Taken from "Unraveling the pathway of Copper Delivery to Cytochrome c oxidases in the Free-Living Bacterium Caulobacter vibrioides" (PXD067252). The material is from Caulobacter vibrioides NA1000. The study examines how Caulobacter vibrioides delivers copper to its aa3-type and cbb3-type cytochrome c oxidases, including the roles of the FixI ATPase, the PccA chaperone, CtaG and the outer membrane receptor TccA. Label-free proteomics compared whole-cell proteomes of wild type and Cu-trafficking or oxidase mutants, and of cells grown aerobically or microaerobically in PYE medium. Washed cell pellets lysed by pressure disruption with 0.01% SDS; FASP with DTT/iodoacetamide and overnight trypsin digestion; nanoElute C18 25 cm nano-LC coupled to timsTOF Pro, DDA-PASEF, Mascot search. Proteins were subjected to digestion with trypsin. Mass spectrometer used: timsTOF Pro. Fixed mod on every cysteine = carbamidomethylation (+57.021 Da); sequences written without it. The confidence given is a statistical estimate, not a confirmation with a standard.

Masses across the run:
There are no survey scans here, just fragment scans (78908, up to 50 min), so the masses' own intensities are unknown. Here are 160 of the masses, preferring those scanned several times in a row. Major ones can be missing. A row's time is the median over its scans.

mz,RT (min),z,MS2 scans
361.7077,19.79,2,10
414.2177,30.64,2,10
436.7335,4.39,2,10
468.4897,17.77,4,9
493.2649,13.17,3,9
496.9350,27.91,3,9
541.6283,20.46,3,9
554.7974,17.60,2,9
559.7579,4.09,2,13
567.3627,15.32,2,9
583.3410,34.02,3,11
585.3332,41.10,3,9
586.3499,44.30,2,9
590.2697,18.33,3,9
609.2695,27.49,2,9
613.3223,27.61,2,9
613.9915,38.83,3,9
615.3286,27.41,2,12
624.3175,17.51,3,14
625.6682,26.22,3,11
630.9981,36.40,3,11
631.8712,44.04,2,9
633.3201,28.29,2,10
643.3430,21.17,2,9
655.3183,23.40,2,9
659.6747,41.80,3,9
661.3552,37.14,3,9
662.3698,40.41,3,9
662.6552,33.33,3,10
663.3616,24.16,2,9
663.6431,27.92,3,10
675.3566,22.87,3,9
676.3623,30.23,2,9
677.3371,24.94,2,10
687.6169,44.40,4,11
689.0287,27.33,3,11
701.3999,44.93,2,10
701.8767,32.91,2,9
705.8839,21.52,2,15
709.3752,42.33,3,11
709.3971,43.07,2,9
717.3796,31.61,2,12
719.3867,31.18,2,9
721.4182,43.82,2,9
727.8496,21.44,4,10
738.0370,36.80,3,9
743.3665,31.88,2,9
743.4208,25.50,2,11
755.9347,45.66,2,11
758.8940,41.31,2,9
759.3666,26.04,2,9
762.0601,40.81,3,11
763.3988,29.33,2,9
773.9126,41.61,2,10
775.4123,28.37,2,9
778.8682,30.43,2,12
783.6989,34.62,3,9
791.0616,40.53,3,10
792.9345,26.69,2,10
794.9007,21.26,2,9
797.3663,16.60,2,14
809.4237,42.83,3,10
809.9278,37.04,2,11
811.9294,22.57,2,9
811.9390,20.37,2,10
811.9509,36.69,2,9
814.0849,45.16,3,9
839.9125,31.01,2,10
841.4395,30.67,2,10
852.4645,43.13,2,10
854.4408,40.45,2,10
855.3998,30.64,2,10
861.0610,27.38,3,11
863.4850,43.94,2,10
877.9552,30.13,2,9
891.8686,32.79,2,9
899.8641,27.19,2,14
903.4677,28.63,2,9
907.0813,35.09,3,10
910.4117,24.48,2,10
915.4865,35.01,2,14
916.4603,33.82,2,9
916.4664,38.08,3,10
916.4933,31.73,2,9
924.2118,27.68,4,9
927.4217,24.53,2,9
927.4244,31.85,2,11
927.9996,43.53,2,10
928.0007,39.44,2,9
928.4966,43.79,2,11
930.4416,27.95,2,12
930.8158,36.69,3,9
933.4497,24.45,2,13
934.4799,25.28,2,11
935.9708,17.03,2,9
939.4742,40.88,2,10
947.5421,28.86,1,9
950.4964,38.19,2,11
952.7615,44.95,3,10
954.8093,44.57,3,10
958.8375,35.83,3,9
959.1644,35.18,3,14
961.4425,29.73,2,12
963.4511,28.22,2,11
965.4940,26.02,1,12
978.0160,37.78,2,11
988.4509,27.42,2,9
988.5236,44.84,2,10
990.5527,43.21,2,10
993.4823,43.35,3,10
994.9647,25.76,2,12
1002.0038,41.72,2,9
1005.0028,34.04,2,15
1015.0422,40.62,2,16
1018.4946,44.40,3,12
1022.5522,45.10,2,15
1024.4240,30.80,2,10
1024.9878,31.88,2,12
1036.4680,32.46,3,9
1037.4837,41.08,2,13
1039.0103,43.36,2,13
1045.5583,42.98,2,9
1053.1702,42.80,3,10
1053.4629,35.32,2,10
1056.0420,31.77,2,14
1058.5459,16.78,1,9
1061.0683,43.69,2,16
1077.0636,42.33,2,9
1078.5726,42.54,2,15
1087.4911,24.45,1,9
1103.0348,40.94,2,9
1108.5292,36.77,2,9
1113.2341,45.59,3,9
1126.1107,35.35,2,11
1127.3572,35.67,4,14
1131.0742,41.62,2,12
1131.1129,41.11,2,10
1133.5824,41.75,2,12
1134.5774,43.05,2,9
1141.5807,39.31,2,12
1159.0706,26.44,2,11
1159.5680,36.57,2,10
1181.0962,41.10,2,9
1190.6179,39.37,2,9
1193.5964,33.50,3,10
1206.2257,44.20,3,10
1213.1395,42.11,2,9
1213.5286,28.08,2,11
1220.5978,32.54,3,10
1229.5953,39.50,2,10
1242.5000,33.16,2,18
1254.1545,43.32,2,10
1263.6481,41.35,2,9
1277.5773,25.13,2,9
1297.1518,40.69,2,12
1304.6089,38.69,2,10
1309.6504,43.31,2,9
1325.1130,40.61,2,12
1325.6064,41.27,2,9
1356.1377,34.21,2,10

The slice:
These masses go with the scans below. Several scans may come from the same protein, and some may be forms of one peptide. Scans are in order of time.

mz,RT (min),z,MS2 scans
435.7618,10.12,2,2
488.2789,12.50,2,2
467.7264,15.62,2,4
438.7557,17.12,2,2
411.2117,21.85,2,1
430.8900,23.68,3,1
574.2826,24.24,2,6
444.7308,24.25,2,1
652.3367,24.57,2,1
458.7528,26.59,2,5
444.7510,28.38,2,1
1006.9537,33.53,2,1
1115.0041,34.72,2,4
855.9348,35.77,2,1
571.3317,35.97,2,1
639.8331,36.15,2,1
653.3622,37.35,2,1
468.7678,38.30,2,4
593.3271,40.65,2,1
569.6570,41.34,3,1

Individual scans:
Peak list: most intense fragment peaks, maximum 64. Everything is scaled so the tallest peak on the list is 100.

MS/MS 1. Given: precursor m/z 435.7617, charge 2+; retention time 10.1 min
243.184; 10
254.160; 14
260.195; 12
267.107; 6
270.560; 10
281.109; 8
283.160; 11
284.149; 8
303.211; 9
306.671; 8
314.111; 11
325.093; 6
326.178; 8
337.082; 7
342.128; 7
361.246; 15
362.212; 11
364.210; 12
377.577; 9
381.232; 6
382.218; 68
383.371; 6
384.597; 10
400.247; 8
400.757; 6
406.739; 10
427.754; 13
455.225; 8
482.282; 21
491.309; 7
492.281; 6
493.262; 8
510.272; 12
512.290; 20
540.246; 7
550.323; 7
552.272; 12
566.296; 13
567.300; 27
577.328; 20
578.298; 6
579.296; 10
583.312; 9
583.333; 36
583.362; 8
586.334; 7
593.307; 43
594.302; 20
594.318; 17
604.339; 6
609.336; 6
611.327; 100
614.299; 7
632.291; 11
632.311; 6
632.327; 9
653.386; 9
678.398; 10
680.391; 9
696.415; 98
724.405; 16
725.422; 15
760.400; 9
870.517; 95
Fragment ions: {"y2 +LK": 260.195, "y3 +T": 361.246, "b2 +RP": 254.160, "b3 +Q": 382.218, "b4 +Q": 510.272, "b5 +T": 611.327, "b6 +L": 724.405, "b3-H2O": 364.210, "b5-H2O": 593.307, "b5-NH3": 594.302, "a4": 482.282, "a6": 696.415, "PQQT internal": 455.225}
Suggested sequence: RPQQTLK 90%

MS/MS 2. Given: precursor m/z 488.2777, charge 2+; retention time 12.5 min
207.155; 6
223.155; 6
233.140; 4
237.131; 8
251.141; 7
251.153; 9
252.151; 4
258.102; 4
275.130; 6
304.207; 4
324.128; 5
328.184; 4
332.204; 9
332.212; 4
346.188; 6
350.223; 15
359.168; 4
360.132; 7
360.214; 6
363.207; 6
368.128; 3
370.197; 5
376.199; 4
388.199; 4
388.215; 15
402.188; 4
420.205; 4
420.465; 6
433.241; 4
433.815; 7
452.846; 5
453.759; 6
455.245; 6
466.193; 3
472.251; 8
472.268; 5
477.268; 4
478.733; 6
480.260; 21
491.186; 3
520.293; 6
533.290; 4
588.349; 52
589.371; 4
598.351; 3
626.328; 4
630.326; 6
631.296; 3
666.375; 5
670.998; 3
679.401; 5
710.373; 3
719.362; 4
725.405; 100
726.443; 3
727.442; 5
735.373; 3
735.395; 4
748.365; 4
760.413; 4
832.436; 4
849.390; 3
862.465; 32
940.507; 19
Fragment ions: {"y4": 376.199, "y6 +VI": 588.349, "y7 +H": 725.405, "y7++": 363.207, "y8 +H": 862.465, "b2 +LH": 251.153, "b3 +H": 388.215, "y4-NH3": 359.168, "y5-NH3": 472.251, "b2-H2O": 233.140, "b3-H2O": 370.197, "a2": 223.155, "a3": 360.214, "HVI internal": 350.223}
Suggested sequence: LHHVIGSGR 98%

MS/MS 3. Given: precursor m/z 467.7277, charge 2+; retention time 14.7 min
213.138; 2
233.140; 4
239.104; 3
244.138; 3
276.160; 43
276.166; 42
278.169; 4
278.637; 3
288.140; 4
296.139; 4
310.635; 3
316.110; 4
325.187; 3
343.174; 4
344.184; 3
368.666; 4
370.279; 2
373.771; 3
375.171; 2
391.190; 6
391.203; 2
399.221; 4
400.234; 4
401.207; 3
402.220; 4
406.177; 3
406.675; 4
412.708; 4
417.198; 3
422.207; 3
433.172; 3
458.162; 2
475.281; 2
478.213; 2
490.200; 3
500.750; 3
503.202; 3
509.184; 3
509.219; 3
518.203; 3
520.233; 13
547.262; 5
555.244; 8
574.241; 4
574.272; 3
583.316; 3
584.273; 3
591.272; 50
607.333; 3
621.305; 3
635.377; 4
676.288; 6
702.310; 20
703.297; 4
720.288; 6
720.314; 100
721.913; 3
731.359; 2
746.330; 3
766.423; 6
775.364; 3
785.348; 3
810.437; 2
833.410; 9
Fragment ions: {"y2 +TR": 276.166, "y3 +D": 391.190, "y4 +E": 520.233, "y5 +A": 591.272, "y5++": 296.139, "y6 +E": 720.314, "y7 +L": 833.410, "y7++": 417.198, "b3 +TLE": 344.184, "y4-NH3": 503.202, "y5-NH3": 574.241, "y6-H2O": 702.310, "y6-NH3": 703.297}
Suggested sequence: TLEAEDTR 99%

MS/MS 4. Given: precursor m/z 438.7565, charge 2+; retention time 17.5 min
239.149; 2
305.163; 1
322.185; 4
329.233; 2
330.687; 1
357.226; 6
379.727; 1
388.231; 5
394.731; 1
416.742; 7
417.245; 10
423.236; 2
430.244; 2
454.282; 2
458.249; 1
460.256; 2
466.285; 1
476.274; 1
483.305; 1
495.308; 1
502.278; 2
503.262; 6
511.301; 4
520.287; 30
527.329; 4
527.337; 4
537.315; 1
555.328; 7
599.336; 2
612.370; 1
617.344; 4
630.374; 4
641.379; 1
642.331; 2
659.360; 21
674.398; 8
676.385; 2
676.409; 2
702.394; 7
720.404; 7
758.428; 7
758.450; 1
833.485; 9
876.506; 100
Fragment ions: {"y2 +FR": 322.185, "y3 +T": 423.236, "y4 +P": 520.287, "y5 +R": 676.385, "y6++ +V": 388.231, "b3 +TVR": 357.226, "b4 +P": 454.282, "b5 +T": 555.328, "b6 +F": 702.394, "y2-NH3": 305.163, "y4-H2O": 502.278, "y4-NH3": 503.262, "y5-NH3": 659.360, "y6-NH3": 758.428, "b5-H2O": 537.315, "a3": 329.233, "a5": 527.329, "a6": 674.398, "parent-NH3++": 430.244, "parent": 876.506}
Suggested sequence: TVRPTFR 99%

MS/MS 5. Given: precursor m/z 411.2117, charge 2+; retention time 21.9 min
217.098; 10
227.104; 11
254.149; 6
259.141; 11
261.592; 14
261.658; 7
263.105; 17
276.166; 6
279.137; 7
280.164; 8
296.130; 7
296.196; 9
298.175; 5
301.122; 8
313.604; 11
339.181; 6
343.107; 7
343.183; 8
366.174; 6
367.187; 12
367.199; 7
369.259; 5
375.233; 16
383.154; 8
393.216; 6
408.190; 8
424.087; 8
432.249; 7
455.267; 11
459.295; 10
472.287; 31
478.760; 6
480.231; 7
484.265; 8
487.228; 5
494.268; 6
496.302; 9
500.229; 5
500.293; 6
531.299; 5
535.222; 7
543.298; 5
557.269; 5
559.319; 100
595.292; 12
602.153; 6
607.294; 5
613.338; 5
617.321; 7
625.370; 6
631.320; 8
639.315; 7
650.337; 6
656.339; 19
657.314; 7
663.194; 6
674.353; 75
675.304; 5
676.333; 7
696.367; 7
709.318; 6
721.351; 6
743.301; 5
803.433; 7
Fragment ions: {"y2 +TR": 276.166, "y3 +V": 375.233, "y4 +P": 472.287, "y5 +S": 559.319, "y5++": 280.164, "y6 +D": 674.353, "b2 +FD": 263.105, "y2-NH3": 259.141, "y4-NH3": 455.267, "y6-H2O": 656.339, "y6-NH3": 657.314, "PVT internal": 298.175}
Suggested sequence: FDSPVTR 99%

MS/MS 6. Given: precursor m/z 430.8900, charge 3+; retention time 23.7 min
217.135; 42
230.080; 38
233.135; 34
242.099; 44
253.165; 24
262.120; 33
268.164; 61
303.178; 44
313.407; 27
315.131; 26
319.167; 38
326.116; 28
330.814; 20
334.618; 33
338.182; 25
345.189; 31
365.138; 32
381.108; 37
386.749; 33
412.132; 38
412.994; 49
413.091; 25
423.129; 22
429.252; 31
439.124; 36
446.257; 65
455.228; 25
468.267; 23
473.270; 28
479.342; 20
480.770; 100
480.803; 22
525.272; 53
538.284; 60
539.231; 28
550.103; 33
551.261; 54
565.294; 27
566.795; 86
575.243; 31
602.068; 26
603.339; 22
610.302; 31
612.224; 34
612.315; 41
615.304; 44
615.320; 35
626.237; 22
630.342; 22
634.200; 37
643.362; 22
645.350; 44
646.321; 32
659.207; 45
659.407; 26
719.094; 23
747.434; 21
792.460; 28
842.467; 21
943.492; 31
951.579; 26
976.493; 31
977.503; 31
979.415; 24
Fragment ions: {"y9++": 480.770, "y10++ +D": 538.284, "y11++ +G": 566.795, "y12++ +S": 610.302, "y4-NH3": 468.267, "y8-NH3": 842.467, "y9-NH3": 943.492}
Suggested sequence: ASGDTGFGLRPGR 90%

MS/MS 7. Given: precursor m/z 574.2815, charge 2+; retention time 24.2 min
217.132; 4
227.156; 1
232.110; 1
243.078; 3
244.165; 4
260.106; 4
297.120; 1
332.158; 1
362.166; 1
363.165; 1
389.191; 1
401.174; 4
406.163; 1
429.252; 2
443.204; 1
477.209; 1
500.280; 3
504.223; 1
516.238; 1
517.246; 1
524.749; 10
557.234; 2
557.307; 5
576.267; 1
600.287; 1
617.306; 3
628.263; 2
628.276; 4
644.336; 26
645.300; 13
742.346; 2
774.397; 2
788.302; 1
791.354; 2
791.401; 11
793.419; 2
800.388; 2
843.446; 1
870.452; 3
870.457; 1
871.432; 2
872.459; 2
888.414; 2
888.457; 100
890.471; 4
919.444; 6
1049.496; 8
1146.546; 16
Fragment ions: {"y2 +PK": 244.165, "y4 +NA": 429.252, "y5 +A": 500.280, "y6 +G": 557.307, "y7 +S": 644.336, "y8 +F": 791.401, "y9 +P": 888.457, "y10++ +C": 524.749, "b2 +VC": 260.106, "b4 +PF": 504.223, "y9-H2O": 870.452, "y9-NH3": 871.432, "y10-NH3++": 516.238, "a2": 232.110, "PFS internal": 332.158, "FSGA internal": 363.165}
Suggested sequence: VCPFSGANAPK 99%

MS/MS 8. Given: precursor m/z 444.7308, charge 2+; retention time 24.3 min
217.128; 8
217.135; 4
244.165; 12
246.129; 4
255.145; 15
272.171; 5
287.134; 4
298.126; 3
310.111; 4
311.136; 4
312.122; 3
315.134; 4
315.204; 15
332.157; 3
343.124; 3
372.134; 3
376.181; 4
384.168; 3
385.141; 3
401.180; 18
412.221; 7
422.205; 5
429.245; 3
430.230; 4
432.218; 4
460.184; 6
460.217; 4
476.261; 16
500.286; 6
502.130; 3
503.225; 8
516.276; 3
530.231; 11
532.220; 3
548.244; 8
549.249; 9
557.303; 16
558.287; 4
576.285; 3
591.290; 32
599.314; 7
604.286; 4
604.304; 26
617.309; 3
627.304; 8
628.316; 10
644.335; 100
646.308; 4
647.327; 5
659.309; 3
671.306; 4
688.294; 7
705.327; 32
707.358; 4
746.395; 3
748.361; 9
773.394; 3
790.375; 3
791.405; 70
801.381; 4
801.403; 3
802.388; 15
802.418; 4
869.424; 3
Compared with scan 7, the neutral mass is about 259.10 Da lighter. Shared peaks include that scan's y2, y4, y5, y6, y7 and y8.
Fragment ions: {"y2 +PK": 244.165, "y3 +A": 315.204, "y4 +N": 429.245, "y5 +A": 500.286, "y6 +G": 557.303, "y7 +S": 644.335, "y8 +F": 791.405, "b3 +PFS": 332.157, "b5 +GA": 460.217, "y4-NH3": 412.221, "y7-NH3": 627.304, "y8-H2O": 773.394, "a2": 217.135}
Suggested sequence: PFSGANAPK 99%

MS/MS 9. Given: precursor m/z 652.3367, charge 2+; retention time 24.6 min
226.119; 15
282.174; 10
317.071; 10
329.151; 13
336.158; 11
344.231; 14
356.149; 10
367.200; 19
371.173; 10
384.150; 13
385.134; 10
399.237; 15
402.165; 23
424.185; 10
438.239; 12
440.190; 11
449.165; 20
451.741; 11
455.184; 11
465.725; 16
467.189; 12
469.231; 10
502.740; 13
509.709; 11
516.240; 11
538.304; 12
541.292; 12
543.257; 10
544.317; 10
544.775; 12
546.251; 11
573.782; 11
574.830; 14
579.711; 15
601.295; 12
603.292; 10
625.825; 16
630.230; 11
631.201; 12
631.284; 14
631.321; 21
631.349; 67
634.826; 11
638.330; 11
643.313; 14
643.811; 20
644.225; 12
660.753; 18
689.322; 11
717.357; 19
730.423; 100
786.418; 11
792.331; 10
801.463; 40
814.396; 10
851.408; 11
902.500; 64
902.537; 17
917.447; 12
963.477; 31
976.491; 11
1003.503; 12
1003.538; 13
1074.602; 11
Fragment ions: {"y5": 544.317, "y6 +S": 631.349, "y7 +V": 730.423, "y8 +A": 801.463, "y9 +T": 902.500, "y10 +T": 1003.538, "y11 +A": 1074.602, "b4": 402.165, "y4-NH3": 399.237, "b4-H2O": 384.150, "b4-NH3": 385.134, "parent-NH3++": 643.811}
Suggested sequence: NDATTAVSQAGLR 99%

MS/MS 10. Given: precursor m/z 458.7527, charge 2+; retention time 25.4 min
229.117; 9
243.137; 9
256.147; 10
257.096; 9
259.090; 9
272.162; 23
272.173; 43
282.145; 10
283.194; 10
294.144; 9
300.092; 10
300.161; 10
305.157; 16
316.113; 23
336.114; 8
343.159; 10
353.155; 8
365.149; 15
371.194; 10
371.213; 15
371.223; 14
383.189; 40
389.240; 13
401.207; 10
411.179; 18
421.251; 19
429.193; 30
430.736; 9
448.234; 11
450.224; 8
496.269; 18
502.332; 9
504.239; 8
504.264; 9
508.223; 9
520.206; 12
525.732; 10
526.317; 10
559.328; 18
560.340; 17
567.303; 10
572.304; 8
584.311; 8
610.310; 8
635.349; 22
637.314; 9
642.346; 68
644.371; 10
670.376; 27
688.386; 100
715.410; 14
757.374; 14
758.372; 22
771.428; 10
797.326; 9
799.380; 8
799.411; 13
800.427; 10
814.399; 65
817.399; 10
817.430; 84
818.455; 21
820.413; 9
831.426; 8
Fragment ions: {"y3 +EIK": 389.240, "y6 +EGL": 688.386, "y7 +E": 817.430, "b2 +VE": 229.117, "y6-H2O": 670.376, "y7-H2O": 799.411, "EEG internal": 316.113}
Suggested sequence: VEEGLEIK 99%

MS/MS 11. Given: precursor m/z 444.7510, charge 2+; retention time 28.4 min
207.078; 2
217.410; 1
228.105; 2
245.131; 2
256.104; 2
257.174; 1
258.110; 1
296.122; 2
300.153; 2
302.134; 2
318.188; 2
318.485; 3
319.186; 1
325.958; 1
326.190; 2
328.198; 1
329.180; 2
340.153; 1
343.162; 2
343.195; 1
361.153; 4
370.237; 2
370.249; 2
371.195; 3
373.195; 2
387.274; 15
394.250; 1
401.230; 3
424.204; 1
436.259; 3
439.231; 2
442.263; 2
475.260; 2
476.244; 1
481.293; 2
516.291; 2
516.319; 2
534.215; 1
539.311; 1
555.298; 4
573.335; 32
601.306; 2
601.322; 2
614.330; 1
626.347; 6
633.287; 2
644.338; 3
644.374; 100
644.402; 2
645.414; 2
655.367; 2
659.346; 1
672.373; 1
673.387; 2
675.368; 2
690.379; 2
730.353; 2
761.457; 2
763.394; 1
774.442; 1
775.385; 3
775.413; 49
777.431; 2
Fragment ions: {"y3 +LVR": 387.274, "y4 +E": 516.319, "y5 +G": 573.335, "y6 +A": 644.374, "y7 +M": 775.413, "b2 +IM": 245.131, "b4 +AG": 373.195, "y3-NH3": 370.249, "AGE internal": 258.110, "AGEL internal": 371.195}
Suggested sequence: IMAGELVR 99%

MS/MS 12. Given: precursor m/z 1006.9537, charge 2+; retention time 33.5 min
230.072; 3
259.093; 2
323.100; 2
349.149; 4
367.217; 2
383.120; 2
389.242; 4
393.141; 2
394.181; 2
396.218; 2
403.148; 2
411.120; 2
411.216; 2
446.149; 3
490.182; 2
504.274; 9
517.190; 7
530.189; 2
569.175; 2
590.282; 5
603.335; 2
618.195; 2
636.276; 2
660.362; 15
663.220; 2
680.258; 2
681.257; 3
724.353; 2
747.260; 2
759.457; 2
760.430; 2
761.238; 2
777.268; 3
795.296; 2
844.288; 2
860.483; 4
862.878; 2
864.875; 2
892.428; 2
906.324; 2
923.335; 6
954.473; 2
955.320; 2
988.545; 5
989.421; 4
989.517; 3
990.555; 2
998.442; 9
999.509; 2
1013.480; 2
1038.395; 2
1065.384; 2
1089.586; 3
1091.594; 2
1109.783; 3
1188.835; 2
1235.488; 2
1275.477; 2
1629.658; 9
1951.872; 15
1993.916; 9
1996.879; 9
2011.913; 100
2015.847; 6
Fragment ions: {"y4": 504.274, "y5 +V": 603.335, "y6 +G": 660.362, "y8 +TV": 860.483, "y10 +GA": 988.545, "y11 +T": 1089.586, "b4": 446.149, "b5 +A": 517.190, "b6 +Y": 680.258, "b8 +NE": 923.335, "b6-NH3": 663.220, "b7-NH3": 777.268, "b8-NH3": 906.324, "b12-H2O": 1235.488, "parent": 2011.913, "AYN internal": 349.149, "DTDA internal": 403.148, "b6 M+1": 681.257}
Suggested sequence: NDTDAYNETGATVGVDLTR selected as M+1 65%; alternatively NDTDAYN(+0.98)ETGATVGVDLTR 20%; alternatively anything else 15%
The extra dalton could be deamidation or an isotope peak.

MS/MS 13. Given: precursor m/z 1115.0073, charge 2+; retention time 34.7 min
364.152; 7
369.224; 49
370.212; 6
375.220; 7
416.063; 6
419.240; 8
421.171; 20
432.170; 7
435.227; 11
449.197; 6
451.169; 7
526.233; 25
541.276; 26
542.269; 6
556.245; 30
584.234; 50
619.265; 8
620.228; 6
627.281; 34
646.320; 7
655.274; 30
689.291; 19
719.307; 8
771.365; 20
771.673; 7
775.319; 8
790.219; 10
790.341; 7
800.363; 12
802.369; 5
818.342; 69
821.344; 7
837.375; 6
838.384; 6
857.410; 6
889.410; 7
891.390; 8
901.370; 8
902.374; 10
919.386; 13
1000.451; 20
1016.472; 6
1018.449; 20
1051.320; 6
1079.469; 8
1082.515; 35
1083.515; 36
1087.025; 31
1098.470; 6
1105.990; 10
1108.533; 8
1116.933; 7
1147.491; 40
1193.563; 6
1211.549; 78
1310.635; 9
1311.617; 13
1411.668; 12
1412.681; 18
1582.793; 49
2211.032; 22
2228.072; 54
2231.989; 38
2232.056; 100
Fragment ions: {"y3 +PPR": 369.224, "y5 +GD": 541.276, "y7 +TE": 771.365, "y10 +PDV": 1082.515, "y11 +E": 1211.549, "y12 +V": 1310.635, "y13 +T": 1411.668, "y19++": 1079.469, "b4": 421.171, "b5 +Y": 584.234, "b6 +A": 655.274, "b7 +Y": 818.342, "b8 +T": 919.386, "b9 +V": 1018.449, "b10 +E": 1147.491, "y11-H2O": 1193.563, "b8-H2O": 901.370, "b9-H2O": 1000.451, "a6": 627.281, "a7": 790.341, "a8": 891.390, "parent-H2O++": 1105.990, "y10 M+1": 1083.515, "y13 M+1": 1412.681}
Suggested sequence: AEGYYAYTVEPDVTEGDPPR 99%

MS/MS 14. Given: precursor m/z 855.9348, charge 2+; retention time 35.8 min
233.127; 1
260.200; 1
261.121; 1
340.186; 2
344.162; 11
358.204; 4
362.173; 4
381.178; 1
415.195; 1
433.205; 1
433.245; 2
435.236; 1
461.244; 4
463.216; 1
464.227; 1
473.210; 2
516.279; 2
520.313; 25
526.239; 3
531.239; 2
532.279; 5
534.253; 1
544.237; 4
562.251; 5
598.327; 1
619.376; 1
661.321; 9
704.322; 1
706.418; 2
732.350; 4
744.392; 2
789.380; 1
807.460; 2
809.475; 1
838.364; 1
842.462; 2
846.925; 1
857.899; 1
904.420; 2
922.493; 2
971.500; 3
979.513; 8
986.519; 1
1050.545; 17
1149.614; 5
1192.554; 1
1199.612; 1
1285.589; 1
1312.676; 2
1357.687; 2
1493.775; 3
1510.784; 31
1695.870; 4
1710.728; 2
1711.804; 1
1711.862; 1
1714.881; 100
Fragment ions: {"y2 +LK": 260.200, "y4 +PY": 520.313, "y5 +V": 619.376, "y6 +S": 706.418, "y7 +T": 807.460, "y8 +D": 922.493, "y9 +G": 979.513, "y10 +A": 1050.545, "y11 +V": 1149.614, "y12 +Y": 1312.676, "y14 +PT": 1510.784, "b5": 562.251, "b6 +V": 661.321, "b7 +A": 732.350, "b8 +G": 789.380, "b9 +D": 904.420, "y14-NH3": 1493.775, "b4-H2O": 381.178, "b5-H2O": 544.237, "a5": 534.253, "parent-H2O++": 846.925, "PTY-H2O internal": 344.162, "PTY internal": 362.173, "PTYVA internal": 532.279}
Suggested sequence: AEPTYVAGDTSVPYLK 99%

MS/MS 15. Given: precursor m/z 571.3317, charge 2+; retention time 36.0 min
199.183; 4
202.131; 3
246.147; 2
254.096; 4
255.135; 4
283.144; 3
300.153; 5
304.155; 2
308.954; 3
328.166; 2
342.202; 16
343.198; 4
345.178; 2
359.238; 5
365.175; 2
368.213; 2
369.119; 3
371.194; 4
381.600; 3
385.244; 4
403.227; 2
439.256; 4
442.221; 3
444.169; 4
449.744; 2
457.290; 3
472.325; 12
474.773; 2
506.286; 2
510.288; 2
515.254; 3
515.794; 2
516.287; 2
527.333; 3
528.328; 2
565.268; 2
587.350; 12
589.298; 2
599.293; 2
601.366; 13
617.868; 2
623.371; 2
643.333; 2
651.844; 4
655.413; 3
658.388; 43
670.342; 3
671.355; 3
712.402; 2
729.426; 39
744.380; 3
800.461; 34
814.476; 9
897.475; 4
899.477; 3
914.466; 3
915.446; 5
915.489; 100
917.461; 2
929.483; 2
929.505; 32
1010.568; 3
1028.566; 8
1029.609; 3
Fragment ions: {"y3 +IAR": 359.238, "y4 +I": 472.325, "y5 +E": 601.366, "y6 +G": 658.388, "y7 +A": 729.426, "y8 +A": 800.461, "y9 +D": 915.489, "y10 +L": 1028.566, "b3 +LLD": 342.202, "b7": 670.342, "y7-NH3": 712.402, "y9-H2O": 897.475, "y10-H2O": 1010.568, "a2": 199.183, "LDA internal": 300.153, "LDAA internal": 371.194}
Suggested sequence: LLDAAGEIIAR 99%

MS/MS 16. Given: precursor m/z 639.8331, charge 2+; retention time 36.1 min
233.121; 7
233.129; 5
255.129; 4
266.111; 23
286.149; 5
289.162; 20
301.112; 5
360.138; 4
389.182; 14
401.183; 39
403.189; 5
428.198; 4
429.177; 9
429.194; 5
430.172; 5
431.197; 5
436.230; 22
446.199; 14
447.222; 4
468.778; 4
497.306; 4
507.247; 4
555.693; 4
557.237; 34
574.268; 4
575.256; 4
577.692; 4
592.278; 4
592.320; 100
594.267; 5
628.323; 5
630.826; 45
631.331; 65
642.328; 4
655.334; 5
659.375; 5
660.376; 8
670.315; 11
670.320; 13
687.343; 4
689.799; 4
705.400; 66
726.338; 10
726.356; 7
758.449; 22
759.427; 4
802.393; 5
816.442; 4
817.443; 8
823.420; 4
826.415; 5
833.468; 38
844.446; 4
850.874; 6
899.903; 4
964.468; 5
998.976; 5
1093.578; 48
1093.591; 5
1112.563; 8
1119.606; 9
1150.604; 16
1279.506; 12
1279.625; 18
Fragment ions: {"y3 +GGR": 289.162, "y4 +F": 436.230, "y6 +GV": 592.320, "y7 +L": 705.400, "y8 +Q": 833.468, "y10 +PY": 1093.578, "y11 +G": 1150.604, "b4": 446.199, "b5 +Q": 574.268, "b6 +L": 687.343, "y8-NH3": 816.442, "b3-NH3": 266.111, "b4-H2O": 428.198, "b4-NH3": 429.177, "b5-NH3": 557.237, "b6-NH3": 670.320, "b7-H2O": 726.356, "b8-NH3": 826.415, "parent-H2O++": 630.826, "parent-NH3++": 631.331, "PYQ internal": 389.182}
Suggested sequence: QGPYQLGVFGGR 99%

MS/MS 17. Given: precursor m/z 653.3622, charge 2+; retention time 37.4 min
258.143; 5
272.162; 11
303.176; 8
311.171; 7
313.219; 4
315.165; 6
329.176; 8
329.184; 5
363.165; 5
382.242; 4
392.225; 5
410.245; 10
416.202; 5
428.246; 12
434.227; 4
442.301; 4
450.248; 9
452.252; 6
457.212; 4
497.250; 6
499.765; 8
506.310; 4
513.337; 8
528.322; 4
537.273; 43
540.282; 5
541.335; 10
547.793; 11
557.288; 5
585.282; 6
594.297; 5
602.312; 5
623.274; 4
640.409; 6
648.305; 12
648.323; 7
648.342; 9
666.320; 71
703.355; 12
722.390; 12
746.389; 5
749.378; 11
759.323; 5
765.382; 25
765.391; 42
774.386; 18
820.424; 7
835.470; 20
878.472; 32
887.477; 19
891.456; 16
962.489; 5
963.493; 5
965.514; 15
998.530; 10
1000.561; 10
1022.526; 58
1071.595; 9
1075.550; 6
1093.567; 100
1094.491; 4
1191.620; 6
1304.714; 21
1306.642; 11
Fragment ions: {"y2 +QR": 303.176, "y3 +F": 450.248, "y4 +S": 537.273, "y5 +E": 666.320, "y6 +V": 765.391, "y7 +L": 878.472, "y8 +S": 965.514, "y9 +G": 1022.526, "y10 +A": 1093.567, "b5": 428.246, "b6 +L": 541.335, "b7 +V": 640.409, "y5-H2O": 648.305, "y10-H2O": 1075.550, "b5-H2O": 410.245, "a6": 513.337, "GSL internal": 258.143, "VAGS internal": 315.165, "AGSL internal": 329.184, "SFQ internal": 363.165}
Suggested sequence: LVAGSLVESFQR 99%
Probably co-isolated: ALLHASELYAAATGPEFAK/3 at m/z 654.01, with b5 506.310, y7 749.378, y8 820.424, b8 835.470, y9 891.456, y10 962.489, b9 998.530

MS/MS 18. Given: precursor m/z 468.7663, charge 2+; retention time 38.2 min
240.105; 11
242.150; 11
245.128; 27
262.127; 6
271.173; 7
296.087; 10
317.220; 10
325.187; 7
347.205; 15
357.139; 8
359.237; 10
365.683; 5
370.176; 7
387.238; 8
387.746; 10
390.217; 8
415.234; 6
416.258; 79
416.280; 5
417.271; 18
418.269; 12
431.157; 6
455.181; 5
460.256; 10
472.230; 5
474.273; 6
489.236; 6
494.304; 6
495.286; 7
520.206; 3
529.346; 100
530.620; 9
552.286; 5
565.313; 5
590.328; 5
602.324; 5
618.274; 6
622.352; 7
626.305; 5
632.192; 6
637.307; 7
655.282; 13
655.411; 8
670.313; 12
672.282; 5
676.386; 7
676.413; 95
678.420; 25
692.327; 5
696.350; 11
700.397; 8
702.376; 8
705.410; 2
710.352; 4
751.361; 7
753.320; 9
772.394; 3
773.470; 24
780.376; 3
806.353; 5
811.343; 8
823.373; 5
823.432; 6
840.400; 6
Fragment ions: {"y3 +ALR": 359.237, "y4 +G": 416.258, "y5 +L": 529.346, "y6 +F": 676.413, "y7 +P": 773.470, "y7++": 387.238, "y2-NH3": 271.173, "parent-NH3++": 460.256, "LGA internal": 242.150, "PF internal": 245.128, "PFLG internal": 415.234}
Suggested sequence: YPFLGALR 99%

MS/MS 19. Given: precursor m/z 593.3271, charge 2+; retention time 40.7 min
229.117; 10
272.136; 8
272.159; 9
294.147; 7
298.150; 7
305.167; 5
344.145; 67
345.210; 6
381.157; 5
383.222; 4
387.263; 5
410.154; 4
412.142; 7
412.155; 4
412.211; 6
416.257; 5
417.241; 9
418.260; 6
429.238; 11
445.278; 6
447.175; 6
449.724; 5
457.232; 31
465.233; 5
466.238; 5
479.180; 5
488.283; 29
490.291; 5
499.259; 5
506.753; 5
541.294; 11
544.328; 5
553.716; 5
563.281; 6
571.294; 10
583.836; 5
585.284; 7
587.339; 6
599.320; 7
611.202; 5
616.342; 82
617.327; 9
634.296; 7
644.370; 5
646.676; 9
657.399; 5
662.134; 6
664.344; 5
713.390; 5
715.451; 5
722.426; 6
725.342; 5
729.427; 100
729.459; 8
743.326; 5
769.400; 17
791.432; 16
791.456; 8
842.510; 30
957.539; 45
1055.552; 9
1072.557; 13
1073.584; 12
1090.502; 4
Fragment ions: {"y3 +IER": 417.241, "y4 +A": 488.283, "y5 +Q": 616.342, "y6 +L": 729.427, "y7 +I": 842.510, "y8 +D": 957.539, "y9 +D": 1072.557, "b2 +LD": 229.117, "b3 +D": 344.145, "b4 +I": 457.232, "b7 +LQA": 769.400, "y5-NH3": 599.320, "y9-NH3": 1055.552, "a4": 429.238}
Suggested sequence: LDDILQAIER 99%

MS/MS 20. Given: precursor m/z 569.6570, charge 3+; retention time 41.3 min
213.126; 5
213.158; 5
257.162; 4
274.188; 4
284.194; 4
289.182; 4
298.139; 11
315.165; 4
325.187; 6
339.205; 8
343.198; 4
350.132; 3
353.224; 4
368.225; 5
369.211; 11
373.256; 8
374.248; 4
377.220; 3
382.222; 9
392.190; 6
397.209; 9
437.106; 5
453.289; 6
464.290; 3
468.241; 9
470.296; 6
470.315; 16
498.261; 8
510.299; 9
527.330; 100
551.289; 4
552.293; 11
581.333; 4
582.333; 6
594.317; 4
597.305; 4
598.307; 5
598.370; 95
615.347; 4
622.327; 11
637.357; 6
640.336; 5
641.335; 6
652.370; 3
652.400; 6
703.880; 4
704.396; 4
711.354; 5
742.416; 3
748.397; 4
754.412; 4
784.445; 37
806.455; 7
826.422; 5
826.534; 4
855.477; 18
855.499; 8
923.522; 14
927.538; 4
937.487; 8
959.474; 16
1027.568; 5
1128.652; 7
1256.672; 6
Fragment ions: {"y2 +VR": 274.188, "y3 +V": 373.256, "y4 +P": 470.315, "y5 +G": 527.330, "y6 +A": 598.370, "y7 +W": 784.445, "y8 +A": 855.477, "y10 +TA": 1027.568, "b2 +VI": 213.158, "b3 +A": 284.194, "b6 +PAE": 581.333, "b10": 923.522, "y2-NH3": 257.162, "y4-NH3": 453.289, "y5-NH3": 510.299, "y14-NH3++": 703.880, "PAE internal": 298.139, "AGPV internal": 325.187, "VTAA internal": 343.198, "PAEV internal": 397.209}
Suggested sequence: VIAPAEVTAAWAGPVVR 99%

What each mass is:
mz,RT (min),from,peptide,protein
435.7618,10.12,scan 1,RPQQTLK,Translocation and assembly module subunit TamA (A0A0H3C7Z3)
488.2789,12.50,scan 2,LHHVIGSGR,RNA-binding protein ProXp-ala (A0A0H3C2S2)
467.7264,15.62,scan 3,TLEAEDTR,mnmC
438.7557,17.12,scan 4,TVRPTFR,Translocation and assembly module subunit TamA (A0A0H3C7Z3)
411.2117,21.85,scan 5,FDSPVTR,mnmC
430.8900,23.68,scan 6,ASGDTGFGLRPGR,chorismate mutase (A0A0H3C8Q9)
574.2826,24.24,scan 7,VCPFSGANAPK,rpsR
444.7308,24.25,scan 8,PFSGANAPK,rpsR
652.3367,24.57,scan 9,NDATTAVSQAGLR,RNA-binding protein ProXp-ala (A0A0H3C2S2)
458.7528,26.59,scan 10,VEEGLEIK,RNA-binding protein ProXp-ala (A0A0H3C2S2)
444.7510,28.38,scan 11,IMAGELVR,Translocation and assembly module subunit TamA (A0A0H3C7Z3)
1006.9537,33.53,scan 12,NDTDAYNETGATVGVDLTR selected as M+1 (uncertain),Translocation and assembly module subunit TamA (A0A0H3C7Z3)
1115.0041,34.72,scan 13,AEGYYAYTVEPDVTEGDPPR,Translocation and assembly module subunit TamA (A0A0H3C7Z3)
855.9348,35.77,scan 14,AEPTYVAGDTSVPYLK,Translocation and assembly module subunit TamA (A0A0H3C7Z3)
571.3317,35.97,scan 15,LLDAAGEIIAR,mnmC
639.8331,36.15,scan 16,QGPYQLGVFGGR,chorismate mutase (A0A0H3C8Q9)
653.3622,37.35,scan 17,LVAGSLVESFQR,fliP
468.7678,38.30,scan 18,YPFLGALR,nuoH
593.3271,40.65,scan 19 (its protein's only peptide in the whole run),LDDILQAIER,DUF86 domain-containing protein (A0A0H3CBM2) (rests on one peptide)
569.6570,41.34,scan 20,VIAPAEVTAAWAGPVVR,mnmC

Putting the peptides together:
- Scans 1, 4, 11, 12, 13 and 14: 6 peptides of Translocation and assembly module subunit TamA (CCNA_01675, A0A0H3C7Z3). These scans cover residues 76-95, 179-193, 327-333, 341-359 and 425-440 of its 594 residues.
- Scans 2, 9 and 10: 3 peptides of RNA-binding protein ProXp-ala (CCNA_00110, A0A0H3C2S2). These scans cover residues 29-36, 72-80 and 134-146 of its 168 residues.
- Scans 3, 5, 15 and 20: 4 peptides of tRNA 5-methylaminomethyl-2-thiouridine biosynthesis bifunctional protein MnmC (mnmC, Q9AA58). These scans cover residues 353-360, 377-393, 408-418 and 582-588 of its 591 residues.
- Scans 6 and 16: 2 peptides of chorismate mutase (CCNA_02305, A0A0H3C8Q9). These scans cover residues 46-58 and 94-105 of its 266 residues.
- Scans 7 and 8: 2 peptides of Small ribosomal subunit protein bS18 (rpsR, B8GVN5). These scans cover residues 29-39 of its 92 residues.